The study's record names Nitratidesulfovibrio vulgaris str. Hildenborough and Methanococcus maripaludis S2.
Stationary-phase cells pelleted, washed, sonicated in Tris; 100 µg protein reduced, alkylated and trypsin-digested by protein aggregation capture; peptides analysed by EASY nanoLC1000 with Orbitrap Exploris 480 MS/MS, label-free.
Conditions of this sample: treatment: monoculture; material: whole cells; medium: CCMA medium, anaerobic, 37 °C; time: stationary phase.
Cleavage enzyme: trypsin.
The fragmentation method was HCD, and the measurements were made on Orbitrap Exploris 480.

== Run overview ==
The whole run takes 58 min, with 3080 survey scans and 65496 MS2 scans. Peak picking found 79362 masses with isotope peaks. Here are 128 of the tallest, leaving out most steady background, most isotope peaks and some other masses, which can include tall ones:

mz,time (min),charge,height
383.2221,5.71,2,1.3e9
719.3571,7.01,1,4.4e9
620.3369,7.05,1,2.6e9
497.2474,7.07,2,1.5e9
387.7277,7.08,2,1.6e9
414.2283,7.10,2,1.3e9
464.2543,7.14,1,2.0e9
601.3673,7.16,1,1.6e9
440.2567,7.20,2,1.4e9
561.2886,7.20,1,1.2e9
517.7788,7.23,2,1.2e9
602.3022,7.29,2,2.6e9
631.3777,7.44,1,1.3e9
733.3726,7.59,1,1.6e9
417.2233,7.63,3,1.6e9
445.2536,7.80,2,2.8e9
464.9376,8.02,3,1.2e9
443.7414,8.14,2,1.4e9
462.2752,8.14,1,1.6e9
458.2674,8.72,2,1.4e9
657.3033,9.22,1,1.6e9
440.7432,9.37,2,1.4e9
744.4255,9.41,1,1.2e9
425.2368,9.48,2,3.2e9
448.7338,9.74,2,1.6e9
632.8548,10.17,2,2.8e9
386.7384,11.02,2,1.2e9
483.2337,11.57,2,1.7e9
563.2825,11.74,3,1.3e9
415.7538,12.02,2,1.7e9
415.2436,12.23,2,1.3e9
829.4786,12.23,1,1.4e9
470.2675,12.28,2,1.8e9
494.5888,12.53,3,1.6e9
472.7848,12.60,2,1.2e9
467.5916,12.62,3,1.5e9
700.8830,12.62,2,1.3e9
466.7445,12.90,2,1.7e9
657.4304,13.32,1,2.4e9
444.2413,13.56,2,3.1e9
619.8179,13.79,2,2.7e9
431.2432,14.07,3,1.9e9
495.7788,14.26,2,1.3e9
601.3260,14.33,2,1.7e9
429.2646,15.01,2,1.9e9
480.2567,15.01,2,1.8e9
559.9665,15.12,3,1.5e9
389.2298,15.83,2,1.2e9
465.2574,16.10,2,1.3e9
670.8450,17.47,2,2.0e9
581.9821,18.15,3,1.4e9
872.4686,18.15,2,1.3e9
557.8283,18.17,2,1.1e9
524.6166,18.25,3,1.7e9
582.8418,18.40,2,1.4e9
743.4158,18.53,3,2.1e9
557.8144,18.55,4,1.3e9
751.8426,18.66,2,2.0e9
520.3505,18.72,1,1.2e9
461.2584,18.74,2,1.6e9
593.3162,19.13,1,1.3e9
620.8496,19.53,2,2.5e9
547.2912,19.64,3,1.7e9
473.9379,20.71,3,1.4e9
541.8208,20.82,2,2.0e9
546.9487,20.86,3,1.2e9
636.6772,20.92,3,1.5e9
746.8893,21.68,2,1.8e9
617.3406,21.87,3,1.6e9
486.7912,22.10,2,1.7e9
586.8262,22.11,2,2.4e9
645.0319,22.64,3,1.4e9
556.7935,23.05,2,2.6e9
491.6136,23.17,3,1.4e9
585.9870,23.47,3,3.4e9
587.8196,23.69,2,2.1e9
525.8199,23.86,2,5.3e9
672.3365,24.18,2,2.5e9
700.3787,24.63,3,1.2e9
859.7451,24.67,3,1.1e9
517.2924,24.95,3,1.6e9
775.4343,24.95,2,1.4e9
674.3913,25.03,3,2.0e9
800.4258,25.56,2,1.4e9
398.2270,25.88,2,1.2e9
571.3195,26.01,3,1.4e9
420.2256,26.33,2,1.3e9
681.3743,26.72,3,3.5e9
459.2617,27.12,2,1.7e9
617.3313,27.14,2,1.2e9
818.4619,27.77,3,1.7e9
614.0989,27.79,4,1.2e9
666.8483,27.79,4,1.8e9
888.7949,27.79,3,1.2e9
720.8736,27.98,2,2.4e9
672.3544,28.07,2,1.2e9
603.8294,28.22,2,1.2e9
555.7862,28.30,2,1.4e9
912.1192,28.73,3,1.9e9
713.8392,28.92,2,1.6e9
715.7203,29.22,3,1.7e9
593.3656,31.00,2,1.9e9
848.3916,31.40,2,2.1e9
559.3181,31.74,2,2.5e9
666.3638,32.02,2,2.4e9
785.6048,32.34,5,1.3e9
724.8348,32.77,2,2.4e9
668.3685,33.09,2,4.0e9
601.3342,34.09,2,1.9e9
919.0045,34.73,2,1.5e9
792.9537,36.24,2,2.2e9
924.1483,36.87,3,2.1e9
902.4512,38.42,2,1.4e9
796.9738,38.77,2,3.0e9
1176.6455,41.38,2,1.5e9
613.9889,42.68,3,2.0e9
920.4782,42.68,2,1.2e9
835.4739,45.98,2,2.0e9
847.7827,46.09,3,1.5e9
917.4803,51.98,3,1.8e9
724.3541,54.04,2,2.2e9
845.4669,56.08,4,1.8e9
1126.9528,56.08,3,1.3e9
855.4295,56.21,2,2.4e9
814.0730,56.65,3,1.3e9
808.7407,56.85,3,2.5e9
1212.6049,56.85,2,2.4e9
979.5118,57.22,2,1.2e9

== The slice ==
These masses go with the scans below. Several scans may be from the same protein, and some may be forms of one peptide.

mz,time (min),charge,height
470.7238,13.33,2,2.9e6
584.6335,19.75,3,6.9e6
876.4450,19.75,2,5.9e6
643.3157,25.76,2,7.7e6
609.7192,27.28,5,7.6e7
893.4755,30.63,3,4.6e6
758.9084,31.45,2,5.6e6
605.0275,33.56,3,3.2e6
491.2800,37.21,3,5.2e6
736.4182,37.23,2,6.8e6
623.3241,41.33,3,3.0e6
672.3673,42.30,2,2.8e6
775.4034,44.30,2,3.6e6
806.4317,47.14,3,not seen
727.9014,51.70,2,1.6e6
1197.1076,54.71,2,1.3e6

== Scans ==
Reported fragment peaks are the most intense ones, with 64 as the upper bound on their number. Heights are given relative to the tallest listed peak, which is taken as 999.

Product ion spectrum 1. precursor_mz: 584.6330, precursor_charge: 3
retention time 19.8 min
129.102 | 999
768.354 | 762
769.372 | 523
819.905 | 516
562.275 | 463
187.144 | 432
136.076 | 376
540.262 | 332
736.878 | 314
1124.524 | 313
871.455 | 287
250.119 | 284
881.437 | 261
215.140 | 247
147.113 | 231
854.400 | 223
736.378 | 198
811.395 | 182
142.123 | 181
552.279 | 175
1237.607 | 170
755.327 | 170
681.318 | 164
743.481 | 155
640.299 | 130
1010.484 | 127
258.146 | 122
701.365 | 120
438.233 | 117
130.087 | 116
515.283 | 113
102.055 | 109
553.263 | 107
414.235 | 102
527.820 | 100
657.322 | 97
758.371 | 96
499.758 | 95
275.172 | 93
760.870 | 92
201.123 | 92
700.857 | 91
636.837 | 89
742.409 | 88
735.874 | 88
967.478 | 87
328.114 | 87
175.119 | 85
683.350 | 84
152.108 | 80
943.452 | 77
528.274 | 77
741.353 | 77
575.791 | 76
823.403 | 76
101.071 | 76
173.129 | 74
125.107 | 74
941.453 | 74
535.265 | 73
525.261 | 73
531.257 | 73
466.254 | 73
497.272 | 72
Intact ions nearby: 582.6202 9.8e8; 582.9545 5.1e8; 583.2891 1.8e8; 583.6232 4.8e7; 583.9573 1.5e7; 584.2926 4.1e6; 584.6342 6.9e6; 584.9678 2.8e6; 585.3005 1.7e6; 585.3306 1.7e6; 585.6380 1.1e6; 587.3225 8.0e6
Sequences that fit:
1. LTGDKLNELSENYQK, confident
Ions assigned: 101.07 -> imm Q, 102.06 -> imm E, 129.10 -> y(1)-H2O, 130.09 -> y(1)-NH3, 136.08 -> imm Y, 147.11 -> y(1), 173.13 -> int LS-CO, 187.14 -> a(2), 201.12 -> int LS, 215.14 -> b(2), 258.15 -> b(5) 2+, 275.17 -> y(2), 414.24 -> int GDKL, 438.23 -> y(3), 497.27 -> b(5)-H2O, 515.28 -> b(5), 552.28 -> y(4), 681.32 -> y(5), 683.35 -> y(11) 2+, 742.41 -> b(7), 760.87 -> y(13)-NH3 2+, 768.35 -> y(6), 769.37 -> y(13) 2+, 811.40 -> y(14)-NH3 2+, 819.91 -> y(14) 2+, 871.46 -> b(8), 881.44 -> y(7), 1010.48 -> y(8), 1124.52 -> y(9), 1237.61 -> y(10)

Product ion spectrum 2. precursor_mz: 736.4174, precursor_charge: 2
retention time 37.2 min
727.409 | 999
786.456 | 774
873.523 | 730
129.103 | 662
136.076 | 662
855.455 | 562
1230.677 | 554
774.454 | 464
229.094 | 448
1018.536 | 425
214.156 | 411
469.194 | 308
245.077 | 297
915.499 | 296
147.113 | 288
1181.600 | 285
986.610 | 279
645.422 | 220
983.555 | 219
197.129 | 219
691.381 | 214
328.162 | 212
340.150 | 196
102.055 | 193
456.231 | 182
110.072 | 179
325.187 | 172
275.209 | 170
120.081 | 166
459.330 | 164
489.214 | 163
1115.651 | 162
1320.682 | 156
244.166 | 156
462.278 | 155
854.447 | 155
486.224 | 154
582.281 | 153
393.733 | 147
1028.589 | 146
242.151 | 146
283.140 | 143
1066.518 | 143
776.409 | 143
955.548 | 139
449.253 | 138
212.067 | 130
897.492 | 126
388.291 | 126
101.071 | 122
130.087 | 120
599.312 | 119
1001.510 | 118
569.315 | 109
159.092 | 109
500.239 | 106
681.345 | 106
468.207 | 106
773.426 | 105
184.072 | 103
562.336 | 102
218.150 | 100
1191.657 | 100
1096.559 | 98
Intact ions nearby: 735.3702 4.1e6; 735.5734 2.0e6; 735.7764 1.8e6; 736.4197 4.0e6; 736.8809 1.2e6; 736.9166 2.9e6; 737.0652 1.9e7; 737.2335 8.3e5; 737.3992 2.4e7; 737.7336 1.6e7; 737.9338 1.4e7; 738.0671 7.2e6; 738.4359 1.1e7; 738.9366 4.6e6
Sequences that fit:
1. QLDEIVEWALKK, confident
Ions assigned: 101.07 -> a(1), 102.06 -> imm E, 129.10 -> y(1)-H2O, 130.09 -> y(1)-NH3, 147.11 -> y(1), 159.09 -> imm W, 214.16 -> a(2), 242.15 -> b(2), 275.21 -> y(2), 340.15 -> b(3)-NH3, 388.29 -> y(3), 459.33 -> y(4), 468.21 -> b(4)-H2O, 469.19 -> b(4)-NH3, 486.22 -> b(4), 582.28 -> b(5)-NH3, 599.31 -> b(5), 681.35 -> b(6)-NH3, 727.41 -> prec-H2O 2+, 774.45 -> y(6), 873.52 -> y(7), 986.61 -> y(8), 1066.52 -> b(9)-H2O, 1115.65 -> y(9), 1230.68 -> y(10)
Apparently also in the isolation window: NNVPTHLIEYIEPNIMIAK (3+), giving 218.15 -> y(2), 229.09 -> b(2), 328.16 -> b(3), 462.28 -> y(4), 776.41 -> b(7), 786.46 -> y(7), 915.50 -> y(8), 1018.54 -> b(9), 1028.59 -> y(9), 1181.60 -> b(10), 1191.66 -> y(10)

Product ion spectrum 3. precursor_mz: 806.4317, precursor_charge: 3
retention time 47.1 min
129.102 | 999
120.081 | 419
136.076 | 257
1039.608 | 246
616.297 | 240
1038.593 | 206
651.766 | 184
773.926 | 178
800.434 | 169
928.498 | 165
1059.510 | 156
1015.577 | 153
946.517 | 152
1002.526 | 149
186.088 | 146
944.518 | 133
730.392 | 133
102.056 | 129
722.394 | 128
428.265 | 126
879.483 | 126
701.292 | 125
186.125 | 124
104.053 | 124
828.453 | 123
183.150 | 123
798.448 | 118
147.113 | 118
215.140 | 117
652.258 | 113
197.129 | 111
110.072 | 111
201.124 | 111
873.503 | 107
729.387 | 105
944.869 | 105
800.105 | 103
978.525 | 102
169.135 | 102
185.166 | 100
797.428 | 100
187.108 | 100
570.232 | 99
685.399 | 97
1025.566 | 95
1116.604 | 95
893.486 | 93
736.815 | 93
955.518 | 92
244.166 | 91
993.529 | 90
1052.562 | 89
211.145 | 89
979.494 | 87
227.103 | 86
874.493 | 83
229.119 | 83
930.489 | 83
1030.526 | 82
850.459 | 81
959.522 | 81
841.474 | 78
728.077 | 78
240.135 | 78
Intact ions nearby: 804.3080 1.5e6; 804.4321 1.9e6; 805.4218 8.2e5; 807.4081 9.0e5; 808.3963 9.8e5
Sequences that fit: not identified

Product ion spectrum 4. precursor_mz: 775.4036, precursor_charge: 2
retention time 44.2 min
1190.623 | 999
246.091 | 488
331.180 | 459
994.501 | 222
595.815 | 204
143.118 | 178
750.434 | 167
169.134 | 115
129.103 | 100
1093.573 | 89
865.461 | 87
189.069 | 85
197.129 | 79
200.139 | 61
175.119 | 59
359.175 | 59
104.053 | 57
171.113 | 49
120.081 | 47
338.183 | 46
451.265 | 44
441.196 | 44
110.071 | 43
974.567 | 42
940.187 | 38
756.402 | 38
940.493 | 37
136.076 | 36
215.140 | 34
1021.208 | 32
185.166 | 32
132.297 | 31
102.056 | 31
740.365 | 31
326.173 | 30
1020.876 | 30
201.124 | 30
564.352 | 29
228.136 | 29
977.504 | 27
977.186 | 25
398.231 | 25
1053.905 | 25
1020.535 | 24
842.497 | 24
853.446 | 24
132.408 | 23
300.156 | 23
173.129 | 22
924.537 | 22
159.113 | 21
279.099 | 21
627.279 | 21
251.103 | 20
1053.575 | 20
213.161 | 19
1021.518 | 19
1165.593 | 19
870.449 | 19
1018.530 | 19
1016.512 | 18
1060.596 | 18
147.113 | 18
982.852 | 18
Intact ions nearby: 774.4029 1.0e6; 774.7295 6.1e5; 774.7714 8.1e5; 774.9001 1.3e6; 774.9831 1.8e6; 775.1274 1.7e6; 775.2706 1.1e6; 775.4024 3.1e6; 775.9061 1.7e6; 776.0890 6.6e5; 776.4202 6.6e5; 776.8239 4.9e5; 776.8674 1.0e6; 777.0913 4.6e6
Sequences that fit:
1. MGGIPVEDWLIYR at M+1, confident
Ions assigned: 102.06 -> imm E, 104.05 -> imm M, 136.08 -> imm Y, 143.12 -> int GI-CO, 169.13 -> int PV-CO, 171.11 -> int GI, 175.12 -> y(1), 189.07 -> b(2), 197.13 -> int PV, 228.14 -> int GGI, 246.09 -> b(3), 326.17 -> int PVE, 331.18 -> a(4), 338.18 -> y(2), 359.18 -> b(4), 441.20 -> int PVED, 451.27 -> y(3), 564.35 -> y(4), 595.82 -> y(9) 2+, 627.28 -> int PVEDW, 740.37 -> int PVEDWL, 750.43 -> y(5), 865.46 -> y(6), 994.50 -> y(7), 1093.57 -> y(8), 1190.62 -> y(9)

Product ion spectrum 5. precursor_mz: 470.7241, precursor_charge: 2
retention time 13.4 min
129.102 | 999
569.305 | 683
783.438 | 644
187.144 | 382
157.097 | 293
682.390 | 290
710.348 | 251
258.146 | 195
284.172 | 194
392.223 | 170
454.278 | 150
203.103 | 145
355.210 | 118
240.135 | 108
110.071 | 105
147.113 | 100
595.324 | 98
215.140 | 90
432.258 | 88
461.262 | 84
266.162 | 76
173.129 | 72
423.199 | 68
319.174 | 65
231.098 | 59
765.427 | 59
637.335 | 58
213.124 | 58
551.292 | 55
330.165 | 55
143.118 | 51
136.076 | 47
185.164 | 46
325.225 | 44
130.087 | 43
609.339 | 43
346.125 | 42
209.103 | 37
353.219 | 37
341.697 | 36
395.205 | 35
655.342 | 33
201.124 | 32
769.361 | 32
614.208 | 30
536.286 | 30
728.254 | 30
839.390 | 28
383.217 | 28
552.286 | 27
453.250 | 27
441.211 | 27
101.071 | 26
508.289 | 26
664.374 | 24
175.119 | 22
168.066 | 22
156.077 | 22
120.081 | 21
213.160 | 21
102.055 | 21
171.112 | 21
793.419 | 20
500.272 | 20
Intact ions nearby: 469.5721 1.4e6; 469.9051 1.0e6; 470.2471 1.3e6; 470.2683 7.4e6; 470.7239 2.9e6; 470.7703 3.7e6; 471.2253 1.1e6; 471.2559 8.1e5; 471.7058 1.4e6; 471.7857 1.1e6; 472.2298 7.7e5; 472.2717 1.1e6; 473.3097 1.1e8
Sequences that fit:
1. TEDYISGR, probable
Ions assigned: 102.06 -> imm E, 136.08 -> imm Y, 175.12 -> y(1), 203.10 -> a(2), 231.10 -> b(2), 319.17 -> y(3), 346.13 -> b(3), 432.26 -> y(4), 595.32 -> y(5), 710.35 -> y(6), 839.39 -> y(7)
Apparently also in the isolation window: GVTIDVAHK (2+), giving 147.11 -> y(1), 157.10 -> b(2), 258.15 -> b(3), 284.17 -> y(2), 355.21 -> y(3), 454.28 -> y(4), 569.31 -> y(5), 682.39 -> y(6), 783.44 -> y(7), 793.42 -> b(8)

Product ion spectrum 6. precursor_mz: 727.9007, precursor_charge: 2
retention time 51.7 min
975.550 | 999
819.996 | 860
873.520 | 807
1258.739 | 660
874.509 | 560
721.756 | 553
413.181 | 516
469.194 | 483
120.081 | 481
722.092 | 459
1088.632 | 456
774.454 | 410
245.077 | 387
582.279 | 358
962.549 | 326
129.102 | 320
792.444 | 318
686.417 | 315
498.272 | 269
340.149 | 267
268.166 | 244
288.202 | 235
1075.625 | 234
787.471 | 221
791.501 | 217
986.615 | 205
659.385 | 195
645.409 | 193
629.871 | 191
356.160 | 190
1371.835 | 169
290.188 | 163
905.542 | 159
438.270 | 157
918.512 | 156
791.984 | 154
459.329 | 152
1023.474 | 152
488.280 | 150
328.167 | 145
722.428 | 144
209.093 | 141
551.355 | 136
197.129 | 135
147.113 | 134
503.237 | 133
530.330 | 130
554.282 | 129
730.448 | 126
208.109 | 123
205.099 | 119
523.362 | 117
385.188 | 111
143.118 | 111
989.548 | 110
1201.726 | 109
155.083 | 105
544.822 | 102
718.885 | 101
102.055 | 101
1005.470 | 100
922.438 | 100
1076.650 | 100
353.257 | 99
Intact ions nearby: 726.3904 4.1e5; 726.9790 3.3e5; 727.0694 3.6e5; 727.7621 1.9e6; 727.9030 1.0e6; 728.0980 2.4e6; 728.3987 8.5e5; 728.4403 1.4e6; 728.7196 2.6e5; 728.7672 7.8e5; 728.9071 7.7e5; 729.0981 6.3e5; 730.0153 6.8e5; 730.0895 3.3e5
Relative to scan 2, the neutral mass is about 17.03 Da lighter. Recurring here: that scan's y(1), y(4), y(6), y(7) and y(8). Shifted by that mass: scan 2's b(4) to 469.19, b(5) to 582.28.
Sequences that fit:
1. (-17.03)-QLDEIVEWALKK, confident
Ions assigned: 102.06 -> imm E, 129.10 -> y(1)-H2O, 147.11 -> y(1), 197.13 -> a(2), 340.15 -> b(3), 459.33 -> y(4), 469.19 -> b(4), 554.28 -> a(5), 582.28 -> b(5), 645.41 -> y(5), 774.45 -> y(6), 873.52 -> y(7), 986.62 -> y(8)
Apparently also in the isolation window: QPFGIGPIIGLITSKELEIR (3+), giving 288.20 -> y(2), 530.33 -> y(4), 787.47 -> y(6), 975.55 -> y(8), 1088.63 -> y(9), 1201.73 -> y(10), 1258.74 -> y(11)

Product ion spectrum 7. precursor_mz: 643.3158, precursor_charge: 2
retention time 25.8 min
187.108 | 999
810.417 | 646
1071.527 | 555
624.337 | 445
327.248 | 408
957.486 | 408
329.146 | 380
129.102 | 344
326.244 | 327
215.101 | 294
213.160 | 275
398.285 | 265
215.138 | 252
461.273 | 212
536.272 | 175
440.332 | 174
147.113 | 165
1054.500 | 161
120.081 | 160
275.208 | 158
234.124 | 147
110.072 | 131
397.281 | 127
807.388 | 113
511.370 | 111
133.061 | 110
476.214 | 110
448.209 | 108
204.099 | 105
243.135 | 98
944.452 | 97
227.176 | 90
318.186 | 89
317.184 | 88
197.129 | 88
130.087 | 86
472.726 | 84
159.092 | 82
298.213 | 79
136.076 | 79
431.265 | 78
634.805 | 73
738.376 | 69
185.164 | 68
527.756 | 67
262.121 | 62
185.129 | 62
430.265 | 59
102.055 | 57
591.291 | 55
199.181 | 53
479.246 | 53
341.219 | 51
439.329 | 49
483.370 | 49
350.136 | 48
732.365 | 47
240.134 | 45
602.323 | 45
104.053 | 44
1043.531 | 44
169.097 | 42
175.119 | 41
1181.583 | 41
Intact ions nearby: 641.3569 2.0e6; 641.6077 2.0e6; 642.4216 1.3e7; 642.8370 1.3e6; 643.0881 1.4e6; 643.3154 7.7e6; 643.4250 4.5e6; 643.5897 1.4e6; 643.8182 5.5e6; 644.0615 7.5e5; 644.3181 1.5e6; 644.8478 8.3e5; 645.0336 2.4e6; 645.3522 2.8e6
Sequences that fit:
1. DVNFWYGEKK, confident
Ions assigned: 102.06 -> imm E, 120.08 -> imm F, 129.10 -> y(1)-H2O, 130.09 -> y(1)-NH3, 136.08 -> imm Y, 147.11 -> y(1), 159.09 -> imm W, 187.11 -> a(2), 215.10 -> b(2), 234.12 -> int NF-CO, 262.12 -> int NF, 275.21 -> y(2), 329.15 -> b(3), 350.14 -> int YGE, 461.27 -> y(4), 476.21 -> b(4), 479.25 -> y(7) 2+, 527.76 -> y(8)-NH3 2+, 536.27 -> y(8) 2+, 624.34 -> y(5), 634.81 -> prec-NH3 2+, 810.42 -> y(6), 957.49 -> y(7), 1054.50 -> y(8)-NH3, 1071.53 -> y(8)

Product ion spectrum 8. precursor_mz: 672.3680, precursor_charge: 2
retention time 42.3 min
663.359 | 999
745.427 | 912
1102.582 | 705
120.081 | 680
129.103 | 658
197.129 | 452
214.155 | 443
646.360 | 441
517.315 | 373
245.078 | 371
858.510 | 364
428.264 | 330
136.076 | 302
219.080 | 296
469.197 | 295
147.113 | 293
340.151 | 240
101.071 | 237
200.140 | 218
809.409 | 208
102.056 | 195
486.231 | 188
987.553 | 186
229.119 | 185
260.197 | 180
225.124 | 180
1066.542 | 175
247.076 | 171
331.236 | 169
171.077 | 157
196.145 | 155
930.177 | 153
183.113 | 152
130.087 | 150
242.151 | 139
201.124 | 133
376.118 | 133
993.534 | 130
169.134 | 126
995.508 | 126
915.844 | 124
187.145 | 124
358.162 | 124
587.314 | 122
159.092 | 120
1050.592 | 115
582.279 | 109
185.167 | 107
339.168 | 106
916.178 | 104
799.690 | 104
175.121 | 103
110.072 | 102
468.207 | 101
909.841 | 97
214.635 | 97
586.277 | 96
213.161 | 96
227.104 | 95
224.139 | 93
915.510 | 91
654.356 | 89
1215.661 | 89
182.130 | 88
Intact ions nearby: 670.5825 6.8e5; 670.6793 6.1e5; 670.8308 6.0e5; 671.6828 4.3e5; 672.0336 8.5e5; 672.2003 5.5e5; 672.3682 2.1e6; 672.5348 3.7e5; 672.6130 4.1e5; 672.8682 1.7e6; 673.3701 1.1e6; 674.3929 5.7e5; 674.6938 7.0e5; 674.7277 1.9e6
Against scan 2, the neutral mass is about 128.10 Da lighter. Recurring here: that scan's b(2) and y(1). Shifted by that mass: scan 2's y(3) to 260.20 (y(2) here), y(4) to 331.24 (y(3) here), y(6) to 646.36 (y(5) here), y(7) to 745.43 (y(6) here), y(8) to 858.51 (y(7) here).
Sequences that fit:
1. QLDEIVEWALK, confident
Ions assigned: 101.07 -> a(1), 102.06 -> imm E, 129.10 -> y(1)-H2O, 130.09 -> y(1)-NH3, 147.11 -> y(1), 159.09 -> imm W, 185.17 -> int IV-CO, 201.12 -> int LD-CO, 213.16 -> int IV, 214.16 -> a(2), 224.14 -> b(2)-H2O, 225.12 -> b(2)-NH3, 229.12 -> int LD, 242.15 -> b(2), 245.08 -> int DE, 260.20 -> y(2), 331.24 -> y(3), 339.17 -> b(3)-H2O, 340.15 -> b(3)-NH3, 358.16 -> int LDE, 468.21 -> b(4)-H2O, 469.20 -> b(4)-NH3, 517.32 -> y(4), 582.28 -> b(5)-NH3, 646.36 -> y(5), 663.36 -> prec-H2O 2+, 745.43 -> y(6), 809.41 -> b(7)-H2O, 858.51 -> y(7), 987.55 -> y(8), 1102.58 -> y(9), 1215.66 -> y(10)

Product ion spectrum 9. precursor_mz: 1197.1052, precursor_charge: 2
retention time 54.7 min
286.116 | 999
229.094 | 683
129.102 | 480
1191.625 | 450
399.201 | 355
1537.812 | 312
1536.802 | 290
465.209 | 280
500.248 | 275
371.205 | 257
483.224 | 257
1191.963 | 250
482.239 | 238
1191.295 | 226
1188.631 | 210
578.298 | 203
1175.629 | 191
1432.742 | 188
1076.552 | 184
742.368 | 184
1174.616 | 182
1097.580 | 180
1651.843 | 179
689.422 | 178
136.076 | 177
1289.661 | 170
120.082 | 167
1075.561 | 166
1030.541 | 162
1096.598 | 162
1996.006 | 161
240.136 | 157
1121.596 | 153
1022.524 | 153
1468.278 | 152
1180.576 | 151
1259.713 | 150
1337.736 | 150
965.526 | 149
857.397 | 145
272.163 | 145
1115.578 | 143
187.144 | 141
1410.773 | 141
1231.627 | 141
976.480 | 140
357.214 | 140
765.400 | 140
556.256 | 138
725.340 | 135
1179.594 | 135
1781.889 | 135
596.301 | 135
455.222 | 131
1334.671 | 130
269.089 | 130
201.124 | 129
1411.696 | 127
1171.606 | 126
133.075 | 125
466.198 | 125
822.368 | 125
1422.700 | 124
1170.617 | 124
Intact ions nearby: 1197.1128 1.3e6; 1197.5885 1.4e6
Sequences that fit:
1. NNGITLEDPTELMFEKVVGSLS, probable
Ions assigned: 120.08 -> imm F, 201.12 -> y(2)-H2O, 229.09 -> b(2), 269.09 -> b(3)-NH3, 272.16 -> int GIT, 286.12 -> b(3), 357.21 -> int EKV, 371.21 -> a(4), 399.20 -> b(4), 482.24 -> b(5)-H2O, 483.22 -> b(5)-NH3, 500.25 -> b(5), 596.30 -> b(6)-NH3, 689.42 -> y(7), 725.34 -> b(7)-NH3, 742.37 -> b(7), 857.40 -> b(8), 965.53 -> y(9), 1536.80 -> y(14), 1537.81 -> y(14) isotope, 1651.84 -> y(15)

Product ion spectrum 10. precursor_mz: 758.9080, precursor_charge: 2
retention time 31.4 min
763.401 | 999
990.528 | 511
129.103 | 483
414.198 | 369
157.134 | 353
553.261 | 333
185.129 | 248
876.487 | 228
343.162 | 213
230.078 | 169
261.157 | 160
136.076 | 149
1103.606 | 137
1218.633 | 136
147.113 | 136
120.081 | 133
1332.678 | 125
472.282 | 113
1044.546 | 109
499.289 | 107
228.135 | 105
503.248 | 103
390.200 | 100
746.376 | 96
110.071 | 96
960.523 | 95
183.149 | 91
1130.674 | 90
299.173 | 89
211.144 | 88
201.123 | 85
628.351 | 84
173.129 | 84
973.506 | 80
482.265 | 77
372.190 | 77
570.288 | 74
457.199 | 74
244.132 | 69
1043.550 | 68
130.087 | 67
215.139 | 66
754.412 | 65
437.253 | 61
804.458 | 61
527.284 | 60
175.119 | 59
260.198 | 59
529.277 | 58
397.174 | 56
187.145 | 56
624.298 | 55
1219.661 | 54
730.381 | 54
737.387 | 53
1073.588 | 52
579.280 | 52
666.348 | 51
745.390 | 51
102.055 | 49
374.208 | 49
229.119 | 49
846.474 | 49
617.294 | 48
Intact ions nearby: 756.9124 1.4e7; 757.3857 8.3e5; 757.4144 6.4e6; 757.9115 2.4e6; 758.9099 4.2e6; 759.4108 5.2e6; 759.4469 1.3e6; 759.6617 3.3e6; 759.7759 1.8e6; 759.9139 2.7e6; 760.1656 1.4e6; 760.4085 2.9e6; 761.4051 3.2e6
Sequences that fit:
1. ALNDINLPIYENK, confident
Ions assigned: 102.06 -> imm E, 129.10 -> y(1)-H2O, 130.09 -> y(1)-NH3, 136.08 -> imm Y, 147.11 -> y(1), 157.13 -> a(2), 183.15 -> int LP-CO, 185.13 -> b(2), 201.12 -> int DI-CO, 211.14 -> int LP, 228.14 -> int LN, 229.12 -> int DI, 230.08 -> int ND, 244.13 -> y(2)-NH3, 261.16 -> y(2), 299.17 -> b(3), 343.16 -> int LND, 372.19 -> y(3)-H2O, 374.21 -> int PIY, 390.20 -> y(3), 397.17 -> b(4)-NH3, 414.20 -> b(4), 499.29 -> a(5), 503.25 -> int PIYE, 527.28 -> b(5), 553.26 -> y(4), 617.29 -> int PIYEN, 624.30 -> b(6)-NH3, 666.35 -> y(5), 737.39 -> b(7)-NH3, 745.39 -> y(6)-H2O, 746.38 -> y(6)-NH3, 754.41 -> b(7), 763.40 -> y(6), 876.49 -> y(7), 973.51 -> y(8)-NH3, 990.53 -> y(8), 1103.61 -> y(9), 1218.63 -> y(10), 1332.68 -> y(11)

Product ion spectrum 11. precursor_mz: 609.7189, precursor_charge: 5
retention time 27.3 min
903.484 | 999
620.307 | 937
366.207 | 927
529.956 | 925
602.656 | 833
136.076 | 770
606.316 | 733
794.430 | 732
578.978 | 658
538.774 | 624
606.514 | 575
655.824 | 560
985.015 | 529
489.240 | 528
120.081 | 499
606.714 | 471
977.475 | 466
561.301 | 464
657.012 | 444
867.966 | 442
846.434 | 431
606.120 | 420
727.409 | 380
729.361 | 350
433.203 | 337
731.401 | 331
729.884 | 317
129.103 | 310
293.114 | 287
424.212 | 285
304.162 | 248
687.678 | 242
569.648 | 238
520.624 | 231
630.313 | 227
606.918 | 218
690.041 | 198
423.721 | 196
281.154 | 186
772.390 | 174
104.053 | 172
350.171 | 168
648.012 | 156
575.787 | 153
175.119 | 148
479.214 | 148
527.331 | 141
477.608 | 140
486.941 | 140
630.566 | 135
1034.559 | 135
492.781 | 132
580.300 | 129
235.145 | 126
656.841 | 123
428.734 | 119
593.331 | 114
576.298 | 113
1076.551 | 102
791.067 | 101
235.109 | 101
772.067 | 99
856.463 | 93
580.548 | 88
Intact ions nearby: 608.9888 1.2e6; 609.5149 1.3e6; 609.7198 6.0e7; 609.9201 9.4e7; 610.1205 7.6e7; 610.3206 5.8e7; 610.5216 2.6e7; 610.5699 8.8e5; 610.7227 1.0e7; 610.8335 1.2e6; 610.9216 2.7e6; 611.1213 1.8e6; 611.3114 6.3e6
Sequences that fit: no confident match

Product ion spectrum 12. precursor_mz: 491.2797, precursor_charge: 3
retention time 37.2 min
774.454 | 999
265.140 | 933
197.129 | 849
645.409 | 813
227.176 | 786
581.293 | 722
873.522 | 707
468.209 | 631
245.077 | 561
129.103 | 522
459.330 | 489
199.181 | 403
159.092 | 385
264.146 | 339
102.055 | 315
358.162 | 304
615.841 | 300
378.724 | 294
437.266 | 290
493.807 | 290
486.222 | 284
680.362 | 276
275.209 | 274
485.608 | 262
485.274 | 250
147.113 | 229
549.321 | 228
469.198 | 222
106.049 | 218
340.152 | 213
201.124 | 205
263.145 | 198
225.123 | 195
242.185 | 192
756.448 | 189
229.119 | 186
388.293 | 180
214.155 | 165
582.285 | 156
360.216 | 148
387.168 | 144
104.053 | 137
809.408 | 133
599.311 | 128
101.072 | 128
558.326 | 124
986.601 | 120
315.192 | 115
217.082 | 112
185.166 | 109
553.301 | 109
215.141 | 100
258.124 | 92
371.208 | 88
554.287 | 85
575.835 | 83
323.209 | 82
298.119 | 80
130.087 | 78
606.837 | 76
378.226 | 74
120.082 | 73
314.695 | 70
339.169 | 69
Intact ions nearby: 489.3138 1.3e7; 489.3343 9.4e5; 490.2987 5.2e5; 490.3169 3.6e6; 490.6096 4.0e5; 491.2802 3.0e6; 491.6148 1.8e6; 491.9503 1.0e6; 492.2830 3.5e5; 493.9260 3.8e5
Same neutral mass as scan 2, at another charge and at about the same time. Recurring here: scan 2's b(5), y(1), y(2), y(3), y(4), y(6), y(7) and y(8).
Sequences that fit:
1. QLDEIVEWALKK, confident
Ions assigned: 101.07 -> a(1), 102.06 -> imm E, 129.10 -> y(1)-H2O, 130.09 -> y(1)-NH3, 147.11 -> y(1), 159.09 -> imm W, 201.12 -> int LD-CO, 214.16 -> a(2), 217.08 -> int DE-CO, 225.12 -> b(2)-NH3, 229.12 -> int LD, 242.19 -> int LK, 245.08 -> int DE, 258.12 -> int WA, 275.21 -> y(2), 314.70 -> y(5)-NH3 2+, 323.21 -> y(5) 2+, 339.17 -> b(3)-H2O, 340.15 -> b(3)-NH3, 358.16 -> int LDE, 371.21 -> int WAL, 378.72 -> y(6)-H2O 2+, 387.17 -> int EWA, 388.29 -> y(3), 437.27 -> y(7) 2+, 459.33 -> y(4), 468.21 -> b(4)-H2O, 469.20 -> b(4)-NH3, 485.27 -> prec-H2O 3+, 485.61 -> prec-H2O 3+ isotope, 486.22 -> b(4), 493.81 -> y(8) 2+, 549.32 -> y(9)-H2O 2+, 558.33 -> y(9) 2+, 581.29 -> b(5)-H2O, 582.29 -> b(5)-NH3, 599.31 -> b(5), 606.84 -> y(10)-H2O 2+, 615.84 -> y(10) 2+, 645.41 -> y(5), 680.36 -> b(6)-H2O, 756.45 -> y(6)-H2O, 774.45 -> y(6), 809.41 -> b(7)-H2O, 873.52 -> y(7), 986.60 -> y(8)

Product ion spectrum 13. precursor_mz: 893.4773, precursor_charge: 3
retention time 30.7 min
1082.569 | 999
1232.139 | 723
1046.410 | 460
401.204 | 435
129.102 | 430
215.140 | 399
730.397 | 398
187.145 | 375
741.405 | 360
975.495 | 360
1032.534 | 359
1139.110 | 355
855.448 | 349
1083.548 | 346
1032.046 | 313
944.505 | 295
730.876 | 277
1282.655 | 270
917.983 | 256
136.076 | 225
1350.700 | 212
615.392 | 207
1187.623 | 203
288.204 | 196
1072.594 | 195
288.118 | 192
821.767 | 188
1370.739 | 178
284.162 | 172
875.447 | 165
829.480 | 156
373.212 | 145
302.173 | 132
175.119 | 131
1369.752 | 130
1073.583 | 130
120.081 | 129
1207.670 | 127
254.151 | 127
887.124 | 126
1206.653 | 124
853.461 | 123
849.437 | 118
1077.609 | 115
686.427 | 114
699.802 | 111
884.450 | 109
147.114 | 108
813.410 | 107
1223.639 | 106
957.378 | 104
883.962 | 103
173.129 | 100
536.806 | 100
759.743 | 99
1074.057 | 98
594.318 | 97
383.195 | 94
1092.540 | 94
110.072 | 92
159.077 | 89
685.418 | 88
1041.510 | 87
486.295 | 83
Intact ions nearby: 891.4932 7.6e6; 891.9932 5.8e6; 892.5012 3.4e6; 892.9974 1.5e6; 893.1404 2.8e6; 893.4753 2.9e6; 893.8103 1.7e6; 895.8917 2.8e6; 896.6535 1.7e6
Sequences that fit:
1. ITGEITLDEKNIYDKDVDVVELR at M+1, confident
Ions assigned: 136.08 -> imm Y, 159.08 -> int TG, 175.12 -> y(1), 187.15 -> a(2), 215.14 -> b(2), 254.15 -> b(3)-H2O, 288.12 -> int TGE, 288.20 -> y(2), 373.21 -> a(4), 383.20 -> b(4)-H2O, 401.20 -> b(4), 536.81 -> y(9) 2+, 594.32 -> y(10) 2+, 829.48 -> y(7), 853.46 -> y(14) 2+, 855.45 -> y(22) 3+, 917.98 -> y(15) 2+, 944.51 -> y(8), 975.50 -> y(16) 2+, 1032.05 -> y(17) 2+, 1072.59 -> y(9), 1074.06 -> y(18)-NH3 2+, 1082.57 -> y(18) 2+, 1139.11 -> y(19) 2+, 1187.62 -> y(10), 1232.14 -> y(21) 2+, 1282.66 -> y(22) 2+, 1350.70 -> y(11)

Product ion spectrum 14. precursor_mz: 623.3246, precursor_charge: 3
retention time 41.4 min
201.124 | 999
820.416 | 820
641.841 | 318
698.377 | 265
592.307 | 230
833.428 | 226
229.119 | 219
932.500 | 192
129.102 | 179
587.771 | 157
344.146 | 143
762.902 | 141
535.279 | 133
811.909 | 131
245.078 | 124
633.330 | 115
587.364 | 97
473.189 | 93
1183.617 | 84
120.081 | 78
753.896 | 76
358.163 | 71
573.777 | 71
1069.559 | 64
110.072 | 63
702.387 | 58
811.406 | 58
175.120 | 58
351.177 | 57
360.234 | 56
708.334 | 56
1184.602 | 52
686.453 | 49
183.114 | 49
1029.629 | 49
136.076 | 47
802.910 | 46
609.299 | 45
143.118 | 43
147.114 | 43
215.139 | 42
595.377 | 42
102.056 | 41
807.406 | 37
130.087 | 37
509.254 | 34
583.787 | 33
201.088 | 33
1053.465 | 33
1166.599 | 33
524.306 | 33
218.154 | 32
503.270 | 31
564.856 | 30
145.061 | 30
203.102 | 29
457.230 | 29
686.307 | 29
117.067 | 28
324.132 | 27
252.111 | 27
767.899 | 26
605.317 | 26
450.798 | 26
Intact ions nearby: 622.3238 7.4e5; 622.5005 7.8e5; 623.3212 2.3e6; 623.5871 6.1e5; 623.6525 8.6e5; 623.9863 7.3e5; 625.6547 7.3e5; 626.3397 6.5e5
Sequences that fit:
1. DLDEIVNHVMDNIGKR, probable
Ions assigned: 102.06 -> imm E, 110.07 -> imm H, 175.12 -> y(1), 201.12 -> a(2), 229.12 -> b(2), 245.08 -> int DE, 252.11 -> int NH, 344.15 -> b(3), 351.18 -> int VNH, 358.16 -> int LDE, 360.23 -> y(3), 457.23 -> int DEIV, 473.19 -> b(4), 509.25 -> b(9)-H2O 2+, 535.28 -> y(9) 2+, 583.79 -> b(10) 2+, 587.36 -> y(5), 592.31 -> y(10) 2+, 633.33 -> y(11)-NH3 2+, 641.84 -> y(11) 2+, 698.38 -> y(12) 2+, 702.39 -> y(6), 753.90 -> y(13)-H2O 2+, 762.90 -> y(13) 2+, 811.41 -> y(14)-H2O 2+, 811.91 -> y(14)-NH3 2+, 820.42 -> y(14) 2+, 833.43 -> y(7), 932.50 -> y(8), 1069.56 -> y(9), 1183.62 -> y(10)

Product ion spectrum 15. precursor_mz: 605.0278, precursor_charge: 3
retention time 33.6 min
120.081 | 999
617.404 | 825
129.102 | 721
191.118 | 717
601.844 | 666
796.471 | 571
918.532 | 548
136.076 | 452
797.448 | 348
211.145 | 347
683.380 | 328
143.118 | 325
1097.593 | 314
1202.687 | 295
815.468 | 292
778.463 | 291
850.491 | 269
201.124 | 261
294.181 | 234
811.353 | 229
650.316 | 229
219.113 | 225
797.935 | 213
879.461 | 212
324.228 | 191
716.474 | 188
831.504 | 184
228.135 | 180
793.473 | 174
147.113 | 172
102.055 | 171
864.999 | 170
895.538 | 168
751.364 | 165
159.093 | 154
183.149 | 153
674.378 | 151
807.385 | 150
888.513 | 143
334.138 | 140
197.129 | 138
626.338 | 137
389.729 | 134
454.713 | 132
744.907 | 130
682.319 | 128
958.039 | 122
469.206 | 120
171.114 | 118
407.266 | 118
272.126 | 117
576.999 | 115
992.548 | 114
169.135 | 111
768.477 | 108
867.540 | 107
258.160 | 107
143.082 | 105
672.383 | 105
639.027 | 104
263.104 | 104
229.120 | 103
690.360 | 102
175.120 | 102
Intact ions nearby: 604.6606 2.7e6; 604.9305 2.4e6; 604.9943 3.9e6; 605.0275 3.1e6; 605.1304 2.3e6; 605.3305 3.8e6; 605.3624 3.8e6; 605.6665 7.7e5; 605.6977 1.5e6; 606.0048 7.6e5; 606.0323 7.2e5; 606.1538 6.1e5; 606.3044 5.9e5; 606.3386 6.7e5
Sequences that fit:
1. INIRPTTVSDVPLIFK, confident
Ions assigned: 120.08 -> imm F, 129.10 -> y(1)-H2O, 147.11 -> y(1), 169.14 -> int VP-CO, 183.15 -> int PL-CO, 197.13 -> int VP, 201.12 -> int TV, 211.15 -> int PL, 228.14 -> b(2), 294.18 -> y(2), 324.23 -> int PLI, 389.73 -> b(7)-H2O 2+, 407.27 -> y(3), 601.84 -> y(11)-NH3 2+, 617.40 -> y(5), 716.47 -> y(6), 768.48 -> a(7), 778.46 -> b(7)-H2O, 793.47 -> y(14) 2+, 796.47 -> b(7), 831.50 -> y(7), 850.49 -> y(15) 2+, 867.54 -> a(8), 895.54 -> b(8), 918.53 -> y(8), 1097.59 -> b(10)
Apparently also in the isolation window: AFDIYPLIKTPENYK (3+), giving 219.11 -> b(2), 334.14 -> b(3), 650.32 -> y(5), 751.36 -> y(6), 879.46 -> y(7), 992.55 -> y(8), 1202.69 -> y(10)

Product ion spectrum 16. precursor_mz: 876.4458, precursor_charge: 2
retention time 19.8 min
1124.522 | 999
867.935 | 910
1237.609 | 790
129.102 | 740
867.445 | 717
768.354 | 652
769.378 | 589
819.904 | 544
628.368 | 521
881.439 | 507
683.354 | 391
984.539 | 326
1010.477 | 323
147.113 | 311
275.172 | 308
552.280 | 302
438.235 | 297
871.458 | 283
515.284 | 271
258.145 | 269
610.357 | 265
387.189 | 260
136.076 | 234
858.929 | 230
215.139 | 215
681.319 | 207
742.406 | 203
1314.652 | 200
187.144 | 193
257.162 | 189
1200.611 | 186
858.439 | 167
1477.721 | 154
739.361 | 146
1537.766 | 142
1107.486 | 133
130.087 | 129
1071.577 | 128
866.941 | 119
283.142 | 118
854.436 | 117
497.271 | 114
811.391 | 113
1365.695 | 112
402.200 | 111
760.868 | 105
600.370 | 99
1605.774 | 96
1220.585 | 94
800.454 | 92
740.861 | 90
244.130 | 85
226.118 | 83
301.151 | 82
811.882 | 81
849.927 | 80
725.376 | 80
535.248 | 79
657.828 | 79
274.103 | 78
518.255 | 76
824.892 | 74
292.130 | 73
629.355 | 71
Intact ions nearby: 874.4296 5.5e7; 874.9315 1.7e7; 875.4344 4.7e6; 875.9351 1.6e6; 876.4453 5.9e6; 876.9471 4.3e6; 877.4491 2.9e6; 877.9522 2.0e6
Same neutral mass as scan 1, in a different charge state and at about the same time. The peaks in common include scan 1's y(6), y(7), y(8), y(9), y(10), y(11) 2+, y(13) 2+ and y(14) 2+.
Sequences that fit:
1. LTGDKLNELSENYQK, confident
Ions assigned: 129.10 -> y(1)-H2O, 130.09 -> y(1)-NH3, 136.08 -> imm Y, 147.11 -> y(1), 187.14 -> a(2), 215.14 -> b(2), 244.13 -> int DK, 257.16 -> y(2)-H2O, 258.15 -> y(2)-NH3, 274.10 -> int TGD, 275.17 -> y(2), 292.13 -> int YQ, 301.15 -> int GDK, 387.19 -> b(4), 402.20 -> int TGDK, 438.24 -> y(3), 497.27 -> b(5)-H2O, 515.28 -> b(5), 535.25 -> y(4)-NH3, 552.28 -> y(4), 600.37 -> a(6), 610.36 -> b(6)-H2O, 628.37 -> b(6), 657.83 -> b(12) 2+, 681.32 -> y(5), 683.35 -> y(11) 2+, 725.38 -> b(7)-NH3, 739.36 -> b(13) 2+, 740.86 -> y(12) 2+, 742.41 -> b(7), 760.87 -> y(13)-NH3 2+, 768.35 -> y(6), 769.38 -> y(13) 2+, 811.39 -> y(14)-NH3 2+, 819.90 -> y(14) 2+, 854.44 -> b(8)-NH3, 867.45 -> prec-H2O 2+, 867.94 -> prec-NH3 2+, 871.46 -> b(8), 881.44 -> y(7), 984.54 -> b(9), 1010.48 -> y(8), 1071.58 -> b(10), 1107.49 -> y(9)-NH3, 1124.52 -> y(9), 1200.61 -> b(11), 1220.59 -> y(10)-NH3, 1237.61 -> y(10), 1314.65 -> b(12), 1365.70 -> y(11), 1477.72 -> b(13), 1537.77 -> y(13), 1605.77 -> b(14)

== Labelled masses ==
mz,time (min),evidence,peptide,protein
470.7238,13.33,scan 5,TEDYISGR,pstB
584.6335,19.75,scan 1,LTGDKLNELSENYQK,GCN5-related N-acetyltransferase (Q6LXR8)
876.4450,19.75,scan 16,LTGDKLNELSENYQK,GCN5-related N-acetyltransferase (Q6LXR8)
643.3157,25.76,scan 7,DVNFWYGEKK,pstB
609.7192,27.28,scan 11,unknown,-
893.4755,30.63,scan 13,ITGEITLDEKNIYDKDVDVVELR at M+1,pstB
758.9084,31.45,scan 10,ALNDINLPIYENK,pstB
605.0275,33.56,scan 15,INIRPTTVSDVPLIFK,GCN5-related N-acetyltransferase (Q6LXR8)
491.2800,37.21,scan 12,QLDEIVEWALKK,pstB
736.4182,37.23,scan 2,QLDEIVEWALKK,pstB
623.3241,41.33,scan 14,DLDEIVNHVMDNIGKR,DUF354 domain-containing protein (Q6LZI5)
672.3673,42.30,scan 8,QLDEIVEWALK,pstB
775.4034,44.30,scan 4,MGGIPVEDWLIYR at M+1,GCN5-related N-acetyltransferase (Q6LXR8)
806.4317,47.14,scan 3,unknown,-
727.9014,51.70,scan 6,(-17.03)-QLDEIVEWALKK,pstB
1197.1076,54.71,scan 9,NNGITLEDPTELMFEKVVGSLS,DUF354 domain-containing protein (Q6LZI5)

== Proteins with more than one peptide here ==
- Scans 1, 4, 15 and 16: 3 peptides of GCN5-related N-acetyltransferase (MMP1281, Q6LXR8). These scans cover residues 7-22 and 138-165 of its 168 residues.
- Scans 2, 5, 6, 7, 8, 10, 12 and 13: 6 peptides of Phosphate import ATP-binding protein PstB (pstB, Q6LY93). These scans cover residues 9-31, 62-84, 119-130 and 242-249 of its 251 residues.
- Scans 9 and 14: 2 peptides of DUF354 domain-containing protein (MMP0643, Q6LZI5). These scans cover residues 300-337 of its 337 residues.